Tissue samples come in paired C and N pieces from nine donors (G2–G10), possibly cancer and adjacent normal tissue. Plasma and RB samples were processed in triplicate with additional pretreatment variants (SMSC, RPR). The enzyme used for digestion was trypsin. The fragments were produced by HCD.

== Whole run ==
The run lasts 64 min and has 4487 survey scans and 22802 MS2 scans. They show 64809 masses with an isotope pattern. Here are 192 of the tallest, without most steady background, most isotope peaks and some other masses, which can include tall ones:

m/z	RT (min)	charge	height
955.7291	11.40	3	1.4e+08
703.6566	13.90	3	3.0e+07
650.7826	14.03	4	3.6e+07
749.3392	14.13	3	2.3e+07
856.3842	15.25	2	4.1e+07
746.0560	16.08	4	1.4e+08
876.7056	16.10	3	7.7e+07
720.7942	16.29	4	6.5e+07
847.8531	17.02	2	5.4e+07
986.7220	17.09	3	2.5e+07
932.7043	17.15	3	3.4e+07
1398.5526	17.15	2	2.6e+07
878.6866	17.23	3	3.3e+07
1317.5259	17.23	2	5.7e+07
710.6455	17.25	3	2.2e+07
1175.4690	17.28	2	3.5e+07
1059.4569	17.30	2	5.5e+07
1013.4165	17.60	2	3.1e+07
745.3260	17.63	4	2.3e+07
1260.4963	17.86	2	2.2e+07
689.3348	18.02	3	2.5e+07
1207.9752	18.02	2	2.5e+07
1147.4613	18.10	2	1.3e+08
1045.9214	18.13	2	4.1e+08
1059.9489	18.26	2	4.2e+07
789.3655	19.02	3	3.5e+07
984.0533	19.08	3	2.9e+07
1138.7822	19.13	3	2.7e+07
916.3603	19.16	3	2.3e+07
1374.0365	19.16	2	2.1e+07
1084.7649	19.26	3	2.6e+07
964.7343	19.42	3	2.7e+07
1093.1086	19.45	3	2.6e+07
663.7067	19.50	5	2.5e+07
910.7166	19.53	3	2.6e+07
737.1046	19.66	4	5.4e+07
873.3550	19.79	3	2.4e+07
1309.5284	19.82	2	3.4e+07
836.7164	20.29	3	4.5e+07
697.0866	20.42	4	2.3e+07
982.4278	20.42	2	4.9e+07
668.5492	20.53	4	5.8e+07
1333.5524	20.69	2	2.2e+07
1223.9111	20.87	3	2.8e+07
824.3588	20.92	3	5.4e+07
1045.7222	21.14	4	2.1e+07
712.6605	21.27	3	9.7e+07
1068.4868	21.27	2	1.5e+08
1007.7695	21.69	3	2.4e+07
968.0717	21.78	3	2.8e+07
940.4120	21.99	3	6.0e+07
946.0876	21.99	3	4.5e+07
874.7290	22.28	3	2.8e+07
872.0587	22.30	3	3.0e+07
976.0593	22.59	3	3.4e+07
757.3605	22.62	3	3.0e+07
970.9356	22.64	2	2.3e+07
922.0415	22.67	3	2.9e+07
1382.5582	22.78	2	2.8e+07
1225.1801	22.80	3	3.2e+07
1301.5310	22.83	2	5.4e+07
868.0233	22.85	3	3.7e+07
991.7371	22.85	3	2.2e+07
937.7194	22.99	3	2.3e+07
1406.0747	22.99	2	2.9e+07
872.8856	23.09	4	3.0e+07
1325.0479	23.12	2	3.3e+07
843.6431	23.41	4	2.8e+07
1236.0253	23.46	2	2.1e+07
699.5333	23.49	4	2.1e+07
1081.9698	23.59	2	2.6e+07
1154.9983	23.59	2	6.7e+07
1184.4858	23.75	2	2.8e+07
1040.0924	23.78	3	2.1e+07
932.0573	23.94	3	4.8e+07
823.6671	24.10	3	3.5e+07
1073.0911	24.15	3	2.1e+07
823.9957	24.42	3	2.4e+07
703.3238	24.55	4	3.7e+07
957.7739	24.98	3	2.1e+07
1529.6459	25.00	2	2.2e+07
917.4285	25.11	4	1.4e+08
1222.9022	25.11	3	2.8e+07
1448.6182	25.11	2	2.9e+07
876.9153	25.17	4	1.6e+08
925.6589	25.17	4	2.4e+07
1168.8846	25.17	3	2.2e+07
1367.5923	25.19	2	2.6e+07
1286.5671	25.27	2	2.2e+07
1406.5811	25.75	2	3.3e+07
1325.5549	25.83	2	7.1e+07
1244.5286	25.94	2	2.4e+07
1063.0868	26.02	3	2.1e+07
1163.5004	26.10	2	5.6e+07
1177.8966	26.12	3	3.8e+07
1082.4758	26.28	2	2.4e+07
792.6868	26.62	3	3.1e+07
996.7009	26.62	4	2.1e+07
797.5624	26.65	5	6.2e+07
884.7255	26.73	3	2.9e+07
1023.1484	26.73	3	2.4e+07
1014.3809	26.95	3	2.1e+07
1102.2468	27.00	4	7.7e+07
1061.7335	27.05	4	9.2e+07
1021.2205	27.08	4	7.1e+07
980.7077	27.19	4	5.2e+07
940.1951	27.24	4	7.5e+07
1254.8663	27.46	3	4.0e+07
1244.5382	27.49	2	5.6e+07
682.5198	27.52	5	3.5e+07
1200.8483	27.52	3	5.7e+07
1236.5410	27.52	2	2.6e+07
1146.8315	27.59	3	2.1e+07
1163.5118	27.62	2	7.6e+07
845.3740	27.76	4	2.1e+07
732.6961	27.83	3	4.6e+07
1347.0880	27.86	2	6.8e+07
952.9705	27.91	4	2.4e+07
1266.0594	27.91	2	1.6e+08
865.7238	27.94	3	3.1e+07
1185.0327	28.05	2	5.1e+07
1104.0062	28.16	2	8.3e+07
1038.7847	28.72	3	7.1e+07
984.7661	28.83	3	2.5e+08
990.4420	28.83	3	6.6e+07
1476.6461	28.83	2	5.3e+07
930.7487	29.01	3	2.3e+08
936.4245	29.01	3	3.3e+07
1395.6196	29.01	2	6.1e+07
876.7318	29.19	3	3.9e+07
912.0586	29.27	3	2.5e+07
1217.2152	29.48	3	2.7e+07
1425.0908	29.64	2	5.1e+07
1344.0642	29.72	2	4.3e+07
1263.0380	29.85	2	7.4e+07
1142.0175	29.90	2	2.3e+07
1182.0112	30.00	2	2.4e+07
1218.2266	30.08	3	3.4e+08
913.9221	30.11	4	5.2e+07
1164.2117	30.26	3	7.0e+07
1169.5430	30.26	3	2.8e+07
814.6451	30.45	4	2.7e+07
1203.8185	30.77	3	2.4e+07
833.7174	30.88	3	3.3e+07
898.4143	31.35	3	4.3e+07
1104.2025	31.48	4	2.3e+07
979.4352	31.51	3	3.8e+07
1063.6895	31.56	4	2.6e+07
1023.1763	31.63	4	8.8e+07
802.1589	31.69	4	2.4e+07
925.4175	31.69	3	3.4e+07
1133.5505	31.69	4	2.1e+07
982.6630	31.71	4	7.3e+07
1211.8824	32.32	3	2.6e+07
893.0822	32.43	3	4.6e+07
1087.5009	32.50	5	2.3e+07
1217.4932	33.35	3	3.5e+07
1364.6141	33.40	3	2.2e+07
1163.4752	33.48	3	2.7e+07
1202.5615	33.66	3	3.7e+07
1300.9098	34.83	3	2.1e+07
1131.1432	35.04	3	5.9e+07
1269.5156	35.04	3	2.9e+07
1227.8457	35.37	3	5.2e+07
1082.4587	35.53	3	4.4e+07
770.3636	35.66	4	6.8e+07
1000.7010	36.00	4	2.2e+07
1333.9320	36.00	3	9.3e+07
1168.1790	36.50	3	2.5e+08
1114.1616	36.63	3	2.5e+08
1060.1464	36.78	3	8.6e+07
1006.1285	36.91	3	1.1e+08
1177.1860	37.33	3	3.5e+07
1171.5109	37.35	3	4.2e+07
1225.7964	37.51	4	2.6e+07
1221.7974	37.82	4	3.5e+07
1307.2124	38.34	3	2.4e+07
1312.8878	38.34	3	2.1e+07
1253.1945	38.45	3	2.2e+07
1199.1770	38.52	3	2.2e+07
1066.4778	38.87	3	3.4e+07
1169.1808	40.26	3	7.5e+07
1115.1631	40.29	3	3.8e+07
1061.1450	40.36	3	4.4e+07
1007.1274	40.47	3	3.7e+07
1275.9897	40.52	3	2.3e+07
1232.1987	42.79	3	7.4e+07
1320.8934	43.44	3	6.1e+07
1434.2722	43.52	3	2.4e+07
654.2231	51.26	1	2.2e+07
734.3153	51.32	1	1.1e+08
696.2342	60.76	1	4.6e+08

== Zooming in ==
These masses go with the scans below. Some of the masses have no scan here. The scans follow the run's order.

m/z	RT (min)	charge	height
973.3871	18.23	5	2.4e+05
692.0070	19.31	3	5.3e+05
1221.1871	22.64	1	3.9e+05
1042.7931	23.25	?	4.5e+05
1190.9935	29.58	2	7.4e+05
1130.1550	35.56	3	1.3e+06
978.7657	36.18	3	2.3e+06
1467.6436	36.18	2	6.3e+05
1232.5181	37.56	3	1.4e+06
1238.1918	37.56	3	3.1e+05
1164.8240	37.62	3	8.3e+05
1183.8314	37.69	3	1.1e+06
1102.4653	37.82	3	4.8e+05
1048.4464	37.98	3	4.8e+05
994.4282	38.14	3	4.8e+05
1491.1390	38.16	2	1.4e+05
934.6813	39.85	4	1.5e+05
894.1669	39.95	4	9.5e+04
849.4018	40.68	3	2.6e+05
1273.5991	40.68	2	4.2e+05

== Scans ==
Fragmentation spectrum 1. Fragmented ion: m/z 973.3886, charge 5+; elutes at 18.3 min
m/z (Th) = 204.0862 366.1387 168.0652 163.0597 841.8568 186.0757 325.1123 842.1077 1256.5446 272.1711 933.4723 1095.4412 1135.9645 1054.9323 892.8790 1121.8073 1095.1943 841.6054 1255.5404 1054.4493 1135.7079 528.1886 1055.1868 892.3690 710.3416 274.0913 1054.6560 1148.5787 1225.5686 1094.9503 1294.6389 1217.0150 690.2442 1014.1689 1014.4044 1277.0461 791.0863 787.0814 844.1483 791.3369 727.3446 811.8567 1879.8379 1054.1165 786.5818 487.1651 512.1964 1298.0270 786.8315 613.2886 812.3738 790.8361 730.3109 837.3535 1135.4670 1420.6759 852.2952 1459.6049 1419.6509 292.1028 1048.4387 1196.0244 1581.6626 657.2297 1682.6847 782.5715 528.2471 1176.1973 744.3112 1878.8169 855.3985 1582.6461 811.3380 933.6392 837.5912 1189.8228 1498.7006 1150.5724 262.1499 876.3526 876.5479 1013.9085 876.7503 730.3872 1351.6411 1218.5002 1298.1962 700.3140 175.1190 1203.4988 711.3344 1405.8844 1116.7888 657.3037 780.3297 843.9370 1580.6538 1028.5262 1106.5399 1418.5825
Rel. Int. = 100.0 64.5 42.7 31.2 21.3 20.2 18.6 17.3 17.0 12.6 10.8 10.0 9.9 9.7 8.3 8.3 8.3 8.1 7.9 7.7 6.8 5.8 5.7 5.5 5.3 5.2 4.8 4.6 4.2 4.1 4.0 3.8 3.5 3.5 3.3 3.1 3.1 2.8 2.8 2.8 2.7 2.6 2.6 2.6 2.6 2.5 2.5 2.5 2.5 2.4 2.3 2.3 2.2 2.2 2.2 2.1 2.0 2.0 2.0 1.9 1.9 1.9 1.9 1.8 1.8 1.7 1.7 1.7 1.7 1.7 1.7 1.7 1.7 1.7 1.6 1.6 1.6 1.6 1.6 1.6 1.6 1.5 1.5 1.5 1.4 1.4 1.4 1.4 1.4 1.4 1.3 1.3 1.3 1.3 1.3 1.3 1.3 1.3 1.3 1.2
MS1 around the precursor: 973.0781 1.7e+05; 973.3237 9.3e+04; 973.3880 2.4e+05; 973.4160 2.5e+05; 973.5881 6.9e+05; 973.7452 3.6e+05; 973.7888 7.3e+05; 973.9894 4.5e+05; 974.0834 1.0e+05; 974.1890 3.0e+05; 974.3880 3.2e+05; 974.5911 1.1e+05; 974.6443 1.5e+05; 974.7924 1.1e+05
Candidate: YVHNHNTYTNNENC[Carbamidomethyl]SSPSWQAQHESR plus an N-glycan near 1703 Da; its composition is open
Assignment confidence: fairly high, 90%
Annotation:
168.07 ox HexNAc-2H2O
175.12 y1+
186.08 ox HexNAc-H2O
204.09 ox HexNAc
262.15 y2+
366.14 ox HexHexNAc
528.19 ox Hex2HexNAc
528.25 y4+
613.29 y10++
700.31 y12++
727.34 y6+
744.31 b12++
780.33 y13++
790.84 Y0++++
791.09 Y0++++ iso1
791.34 Y0++++ iso2
811.34 Y5^5
837.35 y14++
841.61 Y1++++
841.86 Y1++++ iso1
842.11 Y1++++ iso2
855.40 y7+
892.37 Y2++++
892.88 y15-H2O++
1013.91 Y5++++
1054.12 Y0+++
1054.45 Y0+++ iso1
1121.81 Y1+++
1225.57 y10+
1255.54 y21++
1580.65 Y0++

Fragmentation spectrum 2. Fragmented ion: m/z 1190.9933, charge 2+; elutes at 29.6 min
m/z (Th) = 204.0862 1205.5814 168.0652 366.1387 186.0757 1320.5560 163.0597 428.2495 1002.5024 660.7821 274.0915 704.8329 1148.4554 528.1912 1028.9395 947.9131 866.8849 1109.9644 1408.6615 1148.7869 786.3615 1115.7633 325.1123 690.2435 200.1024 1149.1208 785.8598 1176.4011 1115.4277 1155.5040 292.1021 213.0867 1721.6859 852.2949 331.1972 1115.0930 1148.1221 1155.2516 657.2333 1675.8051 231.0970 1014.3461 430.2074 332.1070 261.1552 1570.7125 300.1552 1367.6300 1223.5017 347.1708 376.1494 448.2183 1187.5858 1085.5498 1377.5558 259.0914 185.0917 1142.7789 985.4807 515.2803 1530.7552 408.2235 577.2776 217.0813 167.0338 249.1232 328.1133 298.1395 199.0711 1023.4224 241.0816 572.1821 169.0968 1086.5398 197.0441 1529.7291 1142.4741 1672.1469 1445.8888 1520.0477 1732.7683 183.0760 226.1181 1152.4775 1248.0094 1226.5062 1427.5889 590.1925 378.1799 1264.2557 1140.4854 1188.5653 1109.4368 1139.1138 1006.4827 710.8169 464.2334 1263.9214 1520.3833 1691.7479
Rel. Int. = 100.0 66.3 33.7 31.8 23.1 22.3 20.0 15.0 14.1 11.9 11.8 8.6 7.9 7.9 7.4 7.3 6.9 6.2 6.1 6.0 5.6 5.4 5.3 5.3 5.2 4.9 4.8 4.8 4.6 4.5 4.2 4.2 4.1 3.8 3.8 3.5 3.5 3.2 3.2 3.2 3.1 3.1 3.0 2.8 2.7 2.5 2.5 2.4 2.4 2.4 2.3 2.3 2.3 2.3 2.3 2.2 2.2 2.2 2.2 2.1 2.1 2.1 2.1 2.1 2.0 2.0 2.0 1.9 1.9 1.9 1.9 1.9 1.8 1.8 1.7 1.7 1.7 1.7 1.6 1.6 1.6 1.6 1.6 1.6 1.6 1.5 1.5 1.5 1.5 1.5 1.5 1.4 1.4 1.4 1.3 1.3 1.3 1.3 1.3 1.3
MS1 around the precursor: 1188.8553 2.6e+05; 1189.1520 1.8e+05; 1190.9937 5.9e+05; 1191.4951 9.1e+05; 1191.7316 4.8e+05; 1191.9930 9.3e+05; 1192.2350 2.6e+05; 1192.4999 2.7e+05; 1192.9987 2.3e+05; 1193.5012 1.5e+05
Candidate: AQFTFFNK, glycosylated (about 1378 Da of glycan, composition uncertain)
Assignment confidence: fairly high, 90%
Annotation:
168.07 ox HexNAc-2H2O
183.08 b2-NH3+
186.08 ox HexNAc-H2O
200.10 b2+
204.09 ox HexNAc
249.12 FT internal
261.16 y2+
347.17 b3+
366.14 ox HexHexNAc
408.22 y3+
430.21 b4-H2O+
448.22 b4+
528.19 ox Hex2HexNAc
577.28 b5-H2O+
704.83 Y2++
785.86 Y3++
786.36 Y3++ iso1
866.88 Y4++
947.91 Y5++
1002.50 Y0+
1205.58 Y1+
1408.66 Y2+
1570.71 Y3+
1732.77 Y4+

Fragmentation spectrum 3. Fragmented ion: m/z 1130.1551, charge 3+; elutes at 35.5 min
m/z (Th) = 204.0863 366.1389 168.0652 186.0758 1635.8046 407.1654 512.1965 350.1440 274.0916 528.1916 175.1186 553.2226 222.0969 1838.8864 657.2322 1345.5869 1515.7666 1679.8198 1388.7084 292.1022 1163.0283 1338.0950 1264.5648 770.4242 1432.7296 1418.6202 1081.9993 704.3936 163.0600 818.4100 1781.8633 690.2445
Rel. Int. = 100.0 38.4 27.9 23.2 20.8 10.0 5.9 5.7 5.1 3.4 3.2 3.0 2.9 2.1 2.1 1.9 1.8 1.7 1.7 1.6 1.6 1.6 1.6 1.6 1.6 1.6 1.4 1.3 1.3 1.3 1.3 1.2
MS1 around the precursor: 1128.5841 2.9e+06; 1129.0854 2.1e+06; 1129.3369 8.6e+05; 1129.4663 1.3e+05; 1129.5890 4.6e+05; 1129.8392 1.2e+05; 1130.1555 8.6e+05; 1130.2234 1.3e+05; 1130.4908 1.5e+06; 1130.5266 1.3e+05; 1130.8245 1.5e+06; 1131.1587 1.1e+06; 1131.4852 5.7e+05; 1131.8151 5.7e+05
Candidate: none found

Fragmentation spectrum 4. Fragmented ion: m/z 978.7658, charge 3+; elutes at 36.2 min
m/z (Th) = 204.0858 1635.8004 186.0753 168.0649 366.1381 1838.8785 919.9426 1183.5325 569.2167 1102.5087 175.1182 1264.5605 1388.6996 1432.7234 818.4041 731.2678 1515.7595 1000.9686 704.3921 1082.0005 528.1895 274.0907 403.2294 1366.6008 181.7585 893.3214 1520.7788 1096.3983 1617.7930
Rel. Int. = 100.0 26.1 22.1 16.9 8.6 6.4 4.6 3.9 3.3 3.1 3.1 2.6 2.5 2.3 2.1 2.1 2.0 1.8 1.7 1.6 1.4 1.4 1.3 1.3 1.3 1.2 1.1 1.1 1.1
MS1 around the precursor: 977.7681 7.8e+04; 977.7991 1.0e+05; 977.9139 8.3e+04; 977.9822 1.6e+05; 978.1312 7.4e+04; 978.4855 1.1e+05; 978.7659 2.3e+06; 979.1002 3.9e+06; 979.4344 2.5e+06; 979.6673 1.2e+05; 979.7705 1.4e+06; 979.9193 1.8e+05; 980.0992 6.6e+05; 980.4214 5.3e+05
Candidate: DTGELN[Glycan:HexNAc5Hex3]VTSILDR
Assignment confidence: fairly high, 90%
Annotation:
168.06 ox HexNAc-2H2O
175.12 y1+
186.08 ox HexNAc-H2O
204.09 ox HexNAc
366.14 ox HexHexNAc
403.23 y3+
528.19 ox Hex2HexNAc
704.39 y6+
818.40 Y1++
919.94 Y2++
1000.97 Y3++
1082.00 Y4++
1432.72 Y0+
1635.80 Y1+
1838.88 Y2+

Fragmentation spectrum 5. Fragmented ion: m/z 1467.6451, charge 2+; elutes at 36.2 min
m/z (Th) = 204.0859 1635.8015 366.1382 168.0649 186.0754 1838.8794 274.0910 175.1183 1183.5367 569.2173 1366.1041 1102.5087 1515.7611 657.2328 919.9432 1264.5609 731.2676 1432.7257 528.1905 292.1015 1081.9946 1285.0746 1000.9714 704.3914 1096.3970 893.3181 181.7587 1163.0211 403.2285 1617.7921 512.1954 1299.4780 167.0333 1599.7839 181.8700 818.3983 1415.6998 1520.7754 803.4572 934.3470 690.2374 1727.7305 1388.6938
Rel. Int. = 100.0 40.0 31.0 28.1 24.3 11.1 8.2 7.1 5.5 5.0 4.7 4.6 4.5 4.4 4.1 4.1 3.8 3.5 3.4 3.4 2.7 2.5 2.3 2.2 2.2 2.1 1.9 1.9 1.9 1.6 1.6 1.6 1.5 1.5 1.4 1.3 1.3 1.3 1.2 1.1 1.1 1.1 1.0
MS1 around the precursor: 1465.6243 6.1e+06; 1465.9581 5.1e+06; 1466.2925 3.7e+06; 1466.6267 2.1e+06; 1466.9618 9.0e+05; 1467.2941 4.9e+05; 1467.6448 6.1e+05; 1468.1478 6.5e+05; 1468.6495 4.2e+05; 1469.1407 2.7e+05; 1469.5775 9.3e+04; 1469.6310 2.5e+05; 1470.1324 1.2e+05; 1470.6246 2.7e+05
Candidate: DTGELNVTSILDR, glycosylated (about 1502 Da of glycan, composition uncertain)
Assignment confidence: fairly high, 90%
Annotation:
168.06 ox HexNAc-2H2O
175.12 y1+
186.08 ox HexNAc-H2O
204.09 ox HexNAc
366.14 ox HexHexNAc
403.23 y3+
528.19 ox Hex2HexNAc
704.39 y6+
803.46 y7+
818.40 Y1++
919.94 Y2++
1000.97 Y3++
1081.99 Y4++
1163.02 Y5++
1432.73 Y0+
1635.80 Y1+
1838.88 Y2+

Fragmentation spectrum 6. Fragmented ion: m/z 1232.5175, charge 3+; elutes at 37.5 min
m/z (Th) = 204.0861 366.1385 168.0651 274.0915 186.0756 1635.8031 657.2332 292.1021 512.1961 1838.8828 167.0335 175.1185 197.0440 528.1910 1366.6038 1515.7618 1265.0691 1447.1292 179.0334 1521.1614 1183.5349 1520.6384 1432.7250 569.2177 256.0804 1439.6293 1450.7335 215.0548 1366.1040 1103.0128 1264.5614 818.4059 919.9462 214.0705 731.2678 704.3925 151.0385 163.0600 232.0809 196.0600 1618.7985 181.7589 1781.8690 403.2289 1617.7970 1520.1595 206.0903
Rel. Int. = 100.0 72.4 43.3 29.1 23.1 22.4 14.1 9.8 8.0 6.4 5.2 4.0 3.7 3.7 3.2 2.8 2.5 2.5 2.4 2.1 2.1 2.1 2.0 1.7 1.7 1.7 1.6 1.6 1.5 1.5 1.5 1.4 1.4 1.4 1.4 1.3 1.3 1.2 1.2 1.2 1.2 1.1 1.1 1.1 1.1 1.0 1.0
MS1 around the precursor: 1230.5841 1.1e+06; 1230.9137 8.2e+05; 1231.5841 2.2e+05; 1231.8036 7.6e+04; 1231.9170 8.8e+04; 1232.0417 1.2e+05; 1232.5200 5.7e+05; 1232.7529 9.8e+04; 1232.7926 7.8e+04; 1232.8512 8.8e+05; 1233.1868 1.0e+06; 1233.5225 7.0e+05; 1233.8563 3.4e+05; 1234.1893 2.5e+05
Candidate: DTGELN[Glycan:HexNAc5Hex5Fuc1NeuAc1]VTSILDR
Assignment confidence: fairly high, 90%
Annotation:
168.07 ox HexNAc-2H2O
175.12 y1+
186.08 ox HexNAc-H2O
204.09 ox HexNAc
274.09 ox NeuAc-H2O
292.10 ox NeuAc
366.14 ox HexHexNAc
403.23 y3+
512.20 ox HexHexNAcFuc
528.19 ox Hex2HexNAc
657.23 ox HexHexNAcNeuAc
704.39 y6+
818.41 Y1++
919.95 Y2++
1432.73 Y0+
1635.80 Y1+
1781.87 Y1+Fuc+
1838.88 Y2+

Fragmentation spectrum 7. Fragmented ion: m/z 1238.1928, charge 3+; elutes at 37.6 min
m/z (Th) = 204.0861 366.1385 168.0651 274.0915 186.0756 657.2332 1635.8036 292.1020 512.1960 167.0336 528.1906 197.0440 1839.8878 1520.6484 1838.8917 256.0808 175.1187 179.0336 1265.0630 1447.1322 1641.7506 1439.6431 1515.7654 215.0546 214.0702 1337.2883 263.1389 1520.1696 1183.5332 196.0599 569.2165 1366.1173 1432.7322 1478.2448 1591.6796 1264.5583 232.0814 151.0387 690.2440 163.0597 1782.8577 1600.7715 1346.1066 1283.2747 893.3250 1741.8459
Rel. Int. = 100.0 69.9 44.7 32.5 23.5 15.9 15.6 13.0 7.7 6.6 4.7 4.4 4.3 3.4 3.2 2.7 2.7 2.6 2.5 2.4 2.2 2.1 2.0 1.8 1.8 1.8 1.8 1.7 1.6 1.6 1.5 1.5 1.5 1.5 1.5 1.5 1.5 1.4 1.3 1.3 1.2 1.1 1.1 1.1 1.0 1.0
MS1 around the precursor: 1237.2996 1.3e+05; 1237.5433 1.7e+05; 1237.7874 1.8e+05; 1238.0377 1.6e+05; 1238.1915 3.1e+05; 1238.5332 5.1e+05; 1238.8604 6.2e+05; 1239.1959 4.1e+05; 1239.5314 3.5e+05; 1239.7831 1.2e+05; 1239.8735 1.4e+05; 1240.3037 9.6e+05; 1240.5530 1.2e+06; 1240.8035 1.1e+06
Candidate: no confident match

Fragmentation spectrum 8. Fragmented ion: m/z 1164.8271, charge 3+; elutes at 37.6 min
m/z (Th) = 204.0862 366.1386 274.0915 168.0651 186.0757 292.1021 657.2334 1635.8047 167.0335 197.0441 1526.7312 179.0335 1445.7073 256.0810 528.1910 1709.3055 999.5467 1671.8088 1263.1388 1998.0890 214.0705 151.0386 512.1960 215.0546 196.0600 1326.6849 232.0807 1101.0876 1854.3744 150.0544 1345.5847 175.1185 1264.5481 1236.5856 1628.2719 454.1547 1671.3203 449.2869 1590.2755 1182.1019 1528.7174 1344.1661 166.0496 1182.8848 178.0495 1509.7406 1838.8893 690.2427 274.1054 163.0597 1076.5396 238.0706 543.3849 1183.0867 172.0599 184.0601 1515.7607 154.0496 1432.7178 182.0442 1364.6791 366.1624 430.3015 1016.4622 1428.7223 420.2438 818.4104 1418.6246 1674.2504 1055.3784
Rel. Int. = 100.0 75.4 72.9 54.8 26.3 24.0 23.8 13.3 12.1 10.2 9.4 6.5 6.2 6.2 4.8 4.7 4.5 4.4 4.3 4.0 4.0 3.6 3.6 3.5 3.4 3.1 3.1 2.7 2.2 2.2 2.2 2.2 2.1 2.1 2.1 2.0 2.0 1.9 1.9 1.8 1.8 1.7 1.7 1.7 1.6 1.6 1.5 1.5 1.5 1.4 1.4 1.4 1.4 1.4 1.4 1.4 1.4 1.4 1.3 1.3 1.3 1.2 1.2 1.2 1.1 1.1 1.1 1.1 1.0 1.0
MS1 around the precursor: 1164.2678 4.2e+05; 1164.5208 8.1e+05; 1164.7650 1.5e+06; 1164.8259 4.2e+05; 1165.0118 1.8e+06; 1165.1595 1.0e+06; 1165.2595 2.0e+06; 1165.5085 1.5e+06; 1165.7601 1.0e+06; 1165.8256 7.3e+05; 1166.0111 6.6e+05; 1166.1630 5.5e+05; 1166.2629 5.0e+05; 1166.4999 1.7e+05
Candidate: none found

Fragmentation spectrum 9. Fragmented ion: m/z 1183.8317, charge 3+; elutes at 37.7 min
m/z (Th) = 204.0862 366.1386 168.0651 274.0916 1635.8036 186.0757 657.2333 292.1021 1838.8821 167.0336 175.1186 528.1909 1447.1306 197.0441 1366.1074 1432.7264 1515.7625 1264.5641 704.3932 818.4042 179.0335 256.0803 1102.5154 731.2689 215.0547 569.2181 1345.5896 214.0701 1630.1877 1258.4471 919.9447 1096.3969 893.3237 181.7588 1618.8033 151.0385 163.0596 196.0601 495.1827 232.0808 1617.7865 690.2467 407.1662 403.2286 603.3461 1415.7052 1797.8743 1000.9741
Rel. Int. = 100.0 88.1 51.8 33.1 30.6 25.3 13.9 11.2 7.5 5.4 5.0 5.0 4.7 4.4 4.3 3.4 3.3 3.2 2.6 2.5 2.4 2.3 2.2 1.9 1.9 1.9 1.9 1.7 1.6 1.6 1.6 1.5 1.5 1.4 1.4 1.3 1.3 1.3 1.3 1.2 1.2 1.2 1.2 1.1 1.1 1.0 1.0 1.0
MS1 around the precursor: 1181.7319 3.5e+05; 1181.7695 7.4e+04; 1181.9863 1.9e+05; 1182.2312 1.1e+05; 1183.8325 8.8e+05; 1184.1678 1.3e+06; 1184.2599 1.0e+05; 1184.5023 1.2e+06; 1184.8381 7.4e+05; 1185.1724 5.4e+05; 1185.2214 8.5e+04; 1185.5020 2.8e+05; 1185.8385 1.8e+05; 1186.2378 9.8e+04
Candidate: DTGELN[Glycan:HexNAc5Hex5NeuAc1]VTSILDR
Assignment confidence: fairly high, 90%
Annotation:
168.07 ox HexNAc-2H2O
175.12 y1+
186.08 ox HexNAc-H2O
204.09 ox HexNAc
274.09 ox NeuAc-H2O
292.10 ox NeuAc
366.14 ox HexHexNAc
403.23 y3+
528.19 ox Hex2HexNAc
603.35 y5+
657.23 ox HexHexNAcNeuAc
704.39 y6+
818.40 Y1++
919.94 Y2++
1000.97 Y3++
1432.73 Y0+
1635.80 Y1+
1838.88 Y2+

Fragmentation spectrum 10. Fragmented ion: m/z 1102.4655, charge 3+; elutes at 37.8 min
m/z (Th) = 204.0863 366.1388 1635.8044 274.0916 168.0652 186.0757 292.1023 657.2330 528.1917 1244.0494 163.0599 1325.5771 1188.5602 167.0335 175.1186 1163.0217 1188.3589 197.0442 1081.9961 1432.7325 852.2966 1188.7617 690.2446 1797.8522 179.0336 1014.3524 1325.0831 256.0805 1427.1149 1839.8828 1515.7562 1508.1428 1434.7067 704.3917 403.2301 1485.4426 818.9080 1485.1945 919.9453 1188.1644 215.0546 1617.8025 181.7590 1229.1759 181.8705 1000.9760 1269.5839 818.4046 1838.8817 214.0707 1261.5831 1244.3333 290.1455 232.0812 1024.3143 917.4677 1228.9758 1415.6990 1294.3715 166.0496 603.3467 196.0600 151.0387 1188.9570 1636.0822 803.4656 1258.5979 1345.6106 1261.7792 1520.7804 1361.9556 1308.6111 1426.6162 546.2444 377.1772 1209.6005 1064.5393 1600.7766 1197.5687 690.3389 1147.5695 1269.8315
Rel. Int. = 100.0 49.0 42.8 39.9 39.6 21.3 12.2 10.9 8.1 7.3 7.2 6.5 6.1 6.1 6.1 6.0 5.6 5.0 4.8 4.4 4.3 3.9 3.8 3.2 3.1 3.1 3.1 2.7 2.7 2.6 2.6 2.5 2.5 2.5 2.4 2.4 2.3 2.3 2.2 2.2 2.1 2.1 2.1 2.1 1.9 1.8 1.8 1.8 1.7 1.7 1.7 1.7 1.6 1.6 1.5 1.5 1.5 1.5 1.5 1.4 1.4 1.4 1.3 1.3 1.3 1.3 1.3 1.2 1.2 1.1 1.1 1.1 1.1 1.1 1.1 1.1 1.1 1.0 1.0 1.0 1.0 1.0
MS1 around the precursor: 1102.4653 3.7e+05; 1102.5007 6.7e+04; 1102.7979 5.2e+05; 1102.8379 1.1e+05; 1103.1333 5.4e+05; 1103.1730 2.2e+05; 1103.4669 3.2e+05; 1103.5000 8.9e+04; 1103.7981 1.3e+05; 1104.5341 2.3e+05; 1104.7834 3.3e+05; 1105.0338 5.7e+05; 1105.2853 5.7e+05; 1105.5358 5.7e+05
Candidate: DTGELN[Glycan:HexNAc3Hex6NeuAc1]VTSILDR
Assignment confidence: fairly high, 90%
Annotation:
168.07 ox HexNAc-2H2O
175.12 y1+
186.08 ox HexNAc-H2O
204.09 ox HexNAc
274.09 ox NeuAc-H2O
290.15 y2+
292.10 ox NeuAc
366.14 ox HexHexNAc
403.23 y3+
528.19 ox Hex2HexNAc
603.35 y5+
657.23 ox HexHexNAcNeuAc
704.39 y6+
803.47 y7+
818.40 Y1++
818.91 Y1++ iso1
919.95 Y2++
1000.98 Y3++
1082.00 Y4++
1163.02 Y5++
1432.73 Y0+
1635.80 Y1+
1838.88 Y2+
1839.88 Y2+ iso1

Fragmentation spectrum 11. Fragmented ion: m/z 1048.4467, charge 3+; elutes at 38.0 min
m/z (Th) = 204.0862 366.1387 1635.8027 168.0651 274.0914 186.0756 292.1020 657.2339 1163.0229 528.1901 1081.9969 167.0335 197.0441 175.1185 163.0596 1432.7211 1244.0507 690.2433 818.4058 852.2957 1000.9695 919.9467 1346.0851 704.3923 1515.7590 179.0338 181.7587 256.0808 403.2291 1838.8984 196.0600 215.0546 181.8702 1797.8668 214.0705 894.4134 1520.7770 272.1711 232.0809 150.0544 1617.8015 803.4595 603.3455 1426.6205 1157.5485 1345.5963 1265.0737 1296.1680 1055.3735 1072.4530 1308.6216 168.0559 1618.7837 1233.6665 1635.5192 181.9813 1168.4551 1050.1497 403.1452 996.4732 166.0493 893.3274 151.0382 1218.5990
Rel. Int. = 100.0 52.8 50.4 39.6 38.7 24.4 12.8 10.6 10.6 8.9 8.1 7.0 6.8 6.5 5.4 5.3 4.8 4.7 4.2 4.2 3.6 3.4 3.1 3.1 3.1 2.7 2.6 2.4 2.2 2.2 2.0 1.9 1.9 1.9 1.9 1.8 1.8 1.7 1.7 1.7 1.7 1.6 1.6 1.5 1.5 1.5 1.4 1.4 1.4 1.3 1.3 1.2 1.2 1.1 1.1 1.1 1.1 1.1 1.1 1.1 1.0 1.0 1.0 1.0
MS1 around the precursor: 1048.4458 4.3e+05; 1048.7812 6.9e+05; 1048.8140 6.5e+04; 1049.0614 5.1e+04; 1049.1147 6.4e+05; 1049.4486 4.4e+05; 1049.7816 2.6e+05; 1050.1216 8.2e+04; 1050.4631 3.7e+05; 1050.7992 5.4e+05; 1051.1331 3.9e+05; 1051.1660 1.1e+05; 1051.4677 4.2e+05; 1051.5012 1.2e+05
Candidate: DTGELN[Glycan:HexNAc3Hex5NeuAc1]VTSILDR
Assignment confidence: fairly high, 90%
Annotation:
168.07 ox HexNAc-2H2O
175.12 y1+
186.08 ox HexNAc-H2O
204.09 ox HexNAc
274.09 ox NeuAc-H2O
292.10 ox NeuAc
366.14 ox HexHexNAc
403.15 b4+
403.23 y3+
528.19 ox Hex2HexNAc
603.35 y5+
657.23 ox HexHexNAcNeuAc
704.39 y6+
803.46 y7+
818.41 Y1++
919.95 Y2++
1000.97 Y3++
1082.00 Y4++
1163.02 Y5++
1432.72 Y0+
1635.80 Y1+
1838.90 Y2+

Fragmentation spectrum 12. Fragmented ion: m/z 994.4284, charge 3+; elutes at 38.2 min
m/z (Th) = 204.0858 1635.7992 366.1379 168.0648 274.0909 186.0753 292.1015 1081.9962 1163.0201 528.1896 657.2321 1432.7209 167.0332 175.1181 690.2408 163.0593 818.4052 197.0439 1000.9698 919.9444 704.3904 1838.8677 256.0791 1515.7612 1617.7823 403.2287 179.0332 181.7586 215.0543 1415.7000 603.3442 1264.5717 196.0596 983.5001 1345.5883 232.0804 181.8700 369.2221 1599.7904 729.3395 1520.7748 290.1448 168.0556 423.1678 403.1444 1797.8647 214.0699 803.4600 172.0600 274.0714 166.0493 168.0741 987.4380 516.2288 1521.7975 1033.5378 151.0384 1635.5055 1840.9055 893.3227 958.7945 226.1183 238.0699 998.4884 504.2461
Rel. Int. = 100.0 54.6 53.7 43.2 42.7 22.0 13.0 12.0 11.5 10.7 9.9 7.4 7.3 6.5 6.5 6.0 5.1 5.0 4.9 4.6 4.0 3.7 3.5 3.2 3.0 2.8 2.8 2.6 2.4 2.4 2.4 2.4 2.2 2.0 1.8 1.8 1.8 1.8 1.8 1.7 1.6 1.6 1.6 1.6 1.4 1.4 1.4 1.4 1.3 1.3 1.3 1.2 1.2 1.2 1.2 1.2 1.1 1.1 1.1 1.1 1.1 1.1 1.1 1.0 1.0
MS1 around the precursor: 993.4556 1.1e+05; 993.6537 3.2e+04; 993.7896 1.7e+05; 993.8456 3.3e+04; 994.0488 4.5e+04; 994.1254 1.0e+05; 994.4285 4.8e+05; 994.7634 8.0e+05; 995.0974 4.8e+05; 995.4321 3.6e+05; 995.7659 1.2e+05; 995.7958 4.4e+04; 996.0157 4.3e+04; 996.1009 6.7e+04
Candidate: DTGELN[Glycan:HexNAc3Hex4NeuAc1]VTSILDR
Assignment confidence: fairly high, 90%
Annotation:
168.06 ox HexNAc-2H2O
175.12 y1+
186.08 ox HexNAc-H2O
204.09 ox HexNAc
274.09 ox NeuAc-H2O
290.14 y2+
292.10 ox NeuAc
366.14 ox HexHexNAc
403.14 b4+
403.23 y3+
516.23 b5+
528.19 ox Hex2HexNAc
603.34 y5+
657.23 ox HexHexNAcNeuAc
704.39 y6+
729.34 b7+
803.46 y7+
818.41 Y1++
919.94 Y2++
1000.97 Y3++
1082.00 Y4++
1163.02 Y5++
1432.72 Y0+
1635.80 Y1+
1838.87 Y2+

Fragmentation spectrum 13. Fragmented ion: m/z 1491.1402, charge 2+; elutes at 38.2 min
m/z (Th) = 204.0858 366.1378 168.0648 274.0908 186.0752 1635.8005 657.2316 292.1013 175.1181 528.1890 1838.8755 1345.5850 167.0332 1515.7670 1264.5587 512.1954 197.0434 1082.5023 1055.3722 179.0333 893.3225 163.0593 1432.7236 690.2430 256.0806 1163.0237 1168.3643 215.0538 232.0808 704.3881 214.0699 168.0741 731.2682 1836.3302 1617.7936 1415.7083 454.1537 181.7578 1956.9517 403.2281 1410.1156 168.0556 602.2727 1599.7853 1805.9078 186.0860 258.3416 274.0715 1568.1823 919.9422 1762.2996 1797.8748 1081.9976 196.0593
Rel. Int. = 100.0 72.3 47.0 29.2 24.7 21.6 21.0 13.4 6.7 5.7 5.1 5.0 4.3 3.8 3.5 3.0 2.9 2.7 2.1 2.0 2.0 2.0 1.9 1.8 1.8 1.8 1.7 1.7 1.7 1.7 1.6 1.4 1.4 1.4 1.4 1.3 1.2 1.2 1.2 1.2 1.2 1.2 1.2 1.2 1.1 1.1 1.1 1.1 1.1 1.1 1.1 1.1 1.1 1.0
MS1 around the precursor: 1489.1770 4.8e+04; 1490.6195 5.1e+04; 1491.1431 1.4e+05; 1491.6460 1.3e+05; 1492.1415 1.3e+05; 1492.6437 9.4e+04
Candidate: DTGELNVTSILDR carrying about 1549 Da of N-glycan of unsettled composition
Assignment confidence: fairly high, 90%
Annotation:
168.06 ox HexNAc-2H2O
175.12 y1+
186.08 ox HexNAc-H2O
204.09 ox HexNAc
274.09 ox NeuAc-H2O
292.10 ox NeuAc
366.14 ox HexHexNAc
403.23 y3+
528.19 ox Hex2HexNAc
657.23 ox HexHexNAcNeuAc
704.39 y6+
919.94 Y2++
1082.00 Y4++
1082.50 Y4++ iso1
1163.02 Y5++
1432.72 Y0+
1635.80 Y1+
1838.88 Y2+

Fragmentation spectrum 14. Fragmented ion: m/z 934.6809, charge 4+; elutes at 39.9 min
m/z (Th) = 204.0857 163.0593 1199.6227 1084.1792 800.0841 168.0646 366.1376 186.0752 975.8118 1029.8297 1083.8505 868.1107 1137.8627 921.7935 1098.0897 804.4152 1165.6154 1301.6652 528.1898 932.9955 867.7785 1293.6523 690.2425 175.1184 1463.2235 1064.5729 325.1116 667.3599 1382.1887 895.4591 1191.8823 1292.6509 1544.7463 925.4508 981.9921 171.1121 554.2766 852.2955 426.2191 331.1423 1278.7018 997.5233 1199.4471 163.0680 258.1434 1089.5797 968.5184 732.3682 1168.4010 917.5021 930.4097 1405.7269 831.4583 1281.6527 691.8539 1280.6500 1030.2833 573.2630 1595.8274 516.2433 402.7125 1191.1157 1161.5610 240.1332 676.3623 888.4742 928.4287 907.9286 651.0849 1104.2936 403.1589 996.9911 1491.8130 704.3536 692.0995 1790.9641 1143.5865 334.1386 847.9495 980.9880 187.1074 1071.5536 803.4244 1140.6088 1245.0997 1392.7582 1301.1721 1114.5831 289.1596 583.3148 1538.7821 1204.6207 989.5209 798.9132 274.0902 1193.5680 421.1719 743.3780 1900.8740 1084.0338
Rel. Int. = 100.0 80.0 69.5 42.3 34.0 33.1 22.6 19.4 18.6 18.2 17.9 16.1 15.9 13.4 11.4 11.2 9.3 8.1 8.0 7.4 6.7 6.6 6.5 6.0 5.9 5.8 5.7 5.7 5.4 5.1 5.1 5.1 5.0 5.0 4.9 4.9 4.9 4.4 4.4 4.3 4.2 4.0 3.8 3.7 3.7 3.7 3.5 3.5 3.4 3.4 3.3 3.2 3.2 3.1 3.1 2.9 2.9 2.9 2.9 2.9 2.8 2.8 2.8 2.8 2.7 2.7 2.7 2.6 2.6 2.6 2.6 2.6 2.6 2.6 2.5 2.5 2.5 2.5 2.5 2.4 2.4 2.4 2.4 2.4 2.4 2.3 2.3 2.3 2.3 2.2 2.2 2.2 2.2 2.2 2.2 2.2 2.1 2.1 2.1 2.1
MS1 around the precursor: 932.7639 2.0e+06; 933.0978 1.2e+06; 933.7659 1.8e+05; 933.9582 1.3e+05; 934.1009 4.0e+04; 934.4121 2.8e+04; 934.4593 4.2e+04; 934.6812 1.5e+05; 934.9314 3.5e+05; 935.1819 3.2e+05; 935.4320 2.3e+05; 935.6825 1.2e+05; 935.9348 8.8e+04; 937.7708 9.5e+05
Candidate: LGSFEGLVN[Glycan:HexNAc2Hex7]LTFIHLQHNR
Assignment confidence: fairly high, 90%
Annotation:
168.06 ox HexNAc-2H2O
171.11 b2+
175.12 y1+
186.08 ox HexNAc-H2O
204.09 ox HexNAc
240.13 b3-H2O+
258.14 b3+
289.16 y2+
334.14 FEG internal
366.14 ox HexHexNAc
402.71 y6++
421.17 GSFE internal
426.22 y3+
516.24 b5-H2O+
528.19 ox Hex2HexNAc
554.28 y4+
573.26 b6-H2O+
583.31 y9++
651.08 Y2++++
667.36 y5+
676.36 a7+
704.35 b7+
800.08 Y1+++
803.42 b8+
804.42 y6+
831.46 y14++
867.78 Y2+++
868.11 Y2+++ iso1
917.50 y7+
921.79 Y3+++
975.81 Y4+++
1029.83 Y5+++
1064.57 y8+
1098.09 Y0++
1114.58 b11-NH3+
1165.62 y9+
1199.62 Y1++
1278.70 y10+
1301.17 Y2++
1382.19 Y3++
1463.22 Y4++
1491.81 y12+
1790.96 y15+

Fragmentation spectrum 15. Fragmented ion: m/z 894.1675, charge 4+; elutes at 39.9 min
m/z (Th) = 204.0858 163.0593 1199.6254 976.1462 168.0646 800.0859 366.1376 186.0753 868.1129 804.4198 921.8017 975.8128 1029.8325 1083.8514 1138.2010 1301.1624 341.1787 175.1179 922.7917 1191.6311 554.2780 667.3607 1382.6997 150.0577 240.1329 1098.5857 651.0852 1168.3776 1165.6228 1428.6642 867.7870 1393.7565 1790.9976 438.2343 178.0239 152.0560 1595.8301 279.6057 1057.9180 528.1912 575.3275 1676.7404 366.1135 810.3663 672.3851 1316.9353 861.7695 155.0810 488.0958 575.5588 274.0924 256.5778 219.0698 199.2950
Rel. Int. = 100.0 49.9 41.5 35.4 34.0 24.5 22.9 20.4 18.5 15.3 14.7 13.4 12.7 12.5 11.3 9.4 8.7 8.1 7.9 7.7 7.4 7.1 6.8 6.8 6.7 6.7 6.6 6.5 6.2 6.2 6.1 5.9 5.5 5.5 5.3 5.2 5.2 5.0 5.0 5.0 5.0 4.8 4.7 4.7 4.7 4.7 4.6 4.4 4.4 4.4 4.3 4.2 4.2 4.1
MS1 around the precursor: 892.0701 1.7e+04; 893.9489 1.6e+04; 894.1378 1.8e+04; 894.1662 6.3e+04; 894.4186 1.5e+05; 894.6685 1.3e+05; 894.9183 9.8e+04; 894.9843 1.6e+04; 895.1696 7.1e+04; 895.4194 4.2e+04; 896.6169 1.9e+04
Candidate: LGSFEGLVN[Glycan:HexNAc2Hex6]LTFIHLQHNR
Assignment confidence: fairly high, 90%
Annotation:
168.06 ox HexNAc-2H2O
175.12 y1+
186.08 ox HexNAc-H2O
204.09 ox HexNAc
240.13 b3-H2O+
366.14 ox HexHexNAc
528.19 ox Hex2HexNAc
554.28 y4+
651.09 Y2++++
667.36 y5+
800.09 Y1+++
804.42 y6+
867.79 Y2+++
921.80 Y3+++
975.81 Y4+++
976.15 Y4+++ iso1
1029.83 Y5+++
1165.62 y9+
1199.63 Y1++
1301.16 Y2++

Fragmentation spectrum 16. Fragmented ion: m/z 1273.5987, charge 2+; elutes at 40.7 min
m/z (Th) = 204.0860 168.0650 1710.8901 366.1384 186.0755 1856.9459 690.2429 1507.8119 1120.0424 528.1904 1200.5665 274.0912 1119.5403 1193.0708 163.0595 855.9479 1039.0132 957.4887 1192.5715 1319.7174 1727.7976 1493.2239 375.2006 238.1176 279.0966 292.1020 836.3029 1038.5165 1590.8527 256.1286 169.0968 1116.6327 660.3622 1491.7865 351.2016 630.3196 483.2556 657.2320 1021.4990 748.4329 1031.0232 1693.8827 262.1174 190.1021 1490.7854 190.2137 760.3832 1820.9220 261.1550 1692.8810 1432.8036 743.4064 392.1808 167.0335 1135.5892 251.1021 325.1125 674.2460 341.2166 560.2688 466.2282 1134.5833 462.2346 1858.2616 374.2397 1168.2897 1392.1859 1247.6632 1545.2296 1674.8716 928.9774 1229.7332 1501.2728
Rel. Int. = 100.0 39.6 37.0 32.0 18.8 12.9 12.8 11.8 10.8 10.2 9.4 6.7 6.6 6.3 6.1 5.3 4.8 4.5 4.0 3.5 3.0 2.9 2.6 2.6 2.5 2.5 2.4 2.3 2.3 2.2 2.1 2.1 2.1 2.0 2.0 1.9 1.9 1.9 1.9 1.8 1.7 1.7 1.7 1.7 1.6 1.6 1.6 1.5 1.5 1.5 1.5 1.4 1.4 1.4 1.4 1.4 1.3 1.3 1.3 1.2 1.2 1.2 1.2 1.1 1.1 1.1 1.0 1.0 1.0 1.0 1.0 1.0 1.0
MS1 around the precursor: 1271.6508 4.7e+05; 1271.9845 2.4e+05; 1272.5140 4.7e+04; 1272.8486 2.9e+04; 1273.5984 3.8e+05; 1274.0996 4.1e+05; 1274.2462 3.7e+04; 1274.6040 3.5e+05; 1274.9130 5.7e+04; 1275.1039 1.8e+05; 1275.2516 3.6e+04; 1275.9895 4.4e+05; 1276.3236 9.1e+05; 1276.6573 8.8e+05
Candidate: YDLPASINFILNK, glycosylated (about 1038 Da of glycan, composition uncertain)
Assignment confidence: fairly high, 90%
Annotation:
168.07 ox HexNAc-2H2O
169.10 PA internal
186.08 ox HexNAc-H2O
204.09 ox HexNAc
238.12 PAS-H2O internal
251.10 a2+
256.13 PAS internal
261.16 y2+
262.12 NF internal
279.10 b2+
341.22 ILN internal
366.14 ox HexHexNAc
374.24 y3+
375.20 INF internal
392.18 b3+
462.23 SINF internal
483.26 PASIN internal
528.19 ox Hex2HexNAc
560.27 b5+
630.32 PASINF internal
748.43 y6+
760.38 b7+
855.95 Y1++
928.98 Y1+Fuc++
957.49 Y2++
1021.50 b9+
1038.52 Y3++
1039.01 Y3++ iso1
1116.63 y10+
1119.54 Y4++
1120.04 Y4++ iso1
1134.58 b10+
1135.59 b10+ iso1
1200.57 Y5++
1229.73 y11+
1247.66 b11+
1507.81 Y0+
1710.89 Y1+
1856.95 Y1+Fuc+

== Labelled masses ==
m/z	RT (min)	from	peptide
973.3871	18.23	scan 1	YVHNHNTYTNNENC[Carbamidomethyl]SSPSWQAQHESR plus an N-glycan near 1703 Da; its composition is open
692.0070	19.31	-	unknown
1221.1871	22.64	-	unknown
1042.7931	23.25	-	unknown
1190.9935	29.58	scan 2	AQFTFFNK with an N-glycan of about 1378 Da, composition not settled
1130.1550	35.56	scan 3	unknown
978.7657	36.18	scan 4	DTGELN[Glycan:HexNAc5Hex3]VTSILDR
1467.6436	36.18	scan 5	DTGELNVTSILDR, glycosylated (about 1502 Da of glycan, composition uncertain)
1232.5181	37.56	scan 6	DTGELN[Glycan:HexNAc5Hex5Fuc1NeuAc1]VTSILDR
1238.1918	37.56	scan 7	unknown
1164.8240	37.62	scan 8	unknown
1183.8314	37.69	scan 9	DTGELN[Glycan:HexNAc5Hex5NeuAc1]VTSILDR
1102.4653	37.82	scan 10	DTGELN[Glycan:HexNAc3Hex6NeuAc1]VTSILDR
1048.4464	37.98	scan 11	DTGELN[Glycan:HexNAc3Hex5NeuAc1]VTSILDR
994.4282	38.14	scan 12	DTGELN[Glycan:HexNAc3Hex4NeuAc1]VTSILDR
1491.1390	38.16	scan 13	DTGELNVTSILDR, glycosylated (about 1549 Da of glycan, composition uncertain)
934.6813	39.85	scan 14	LGSFEGLVN[Glycan:HexNAc2Hex7]LTFIHLQHNR
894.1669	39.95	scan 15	LGSFEGLVN[Glycan:HexNAc2Hex6]LTFIHLQHNR
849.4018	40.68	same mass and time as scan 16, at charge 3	YDLPASINFILNK carrying about 1038 Da of N-glycan of unsettled composition
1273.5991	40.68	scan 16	YDLPASINFILNK, glycosylated (about 1038 Da of glycan, composition uncertain)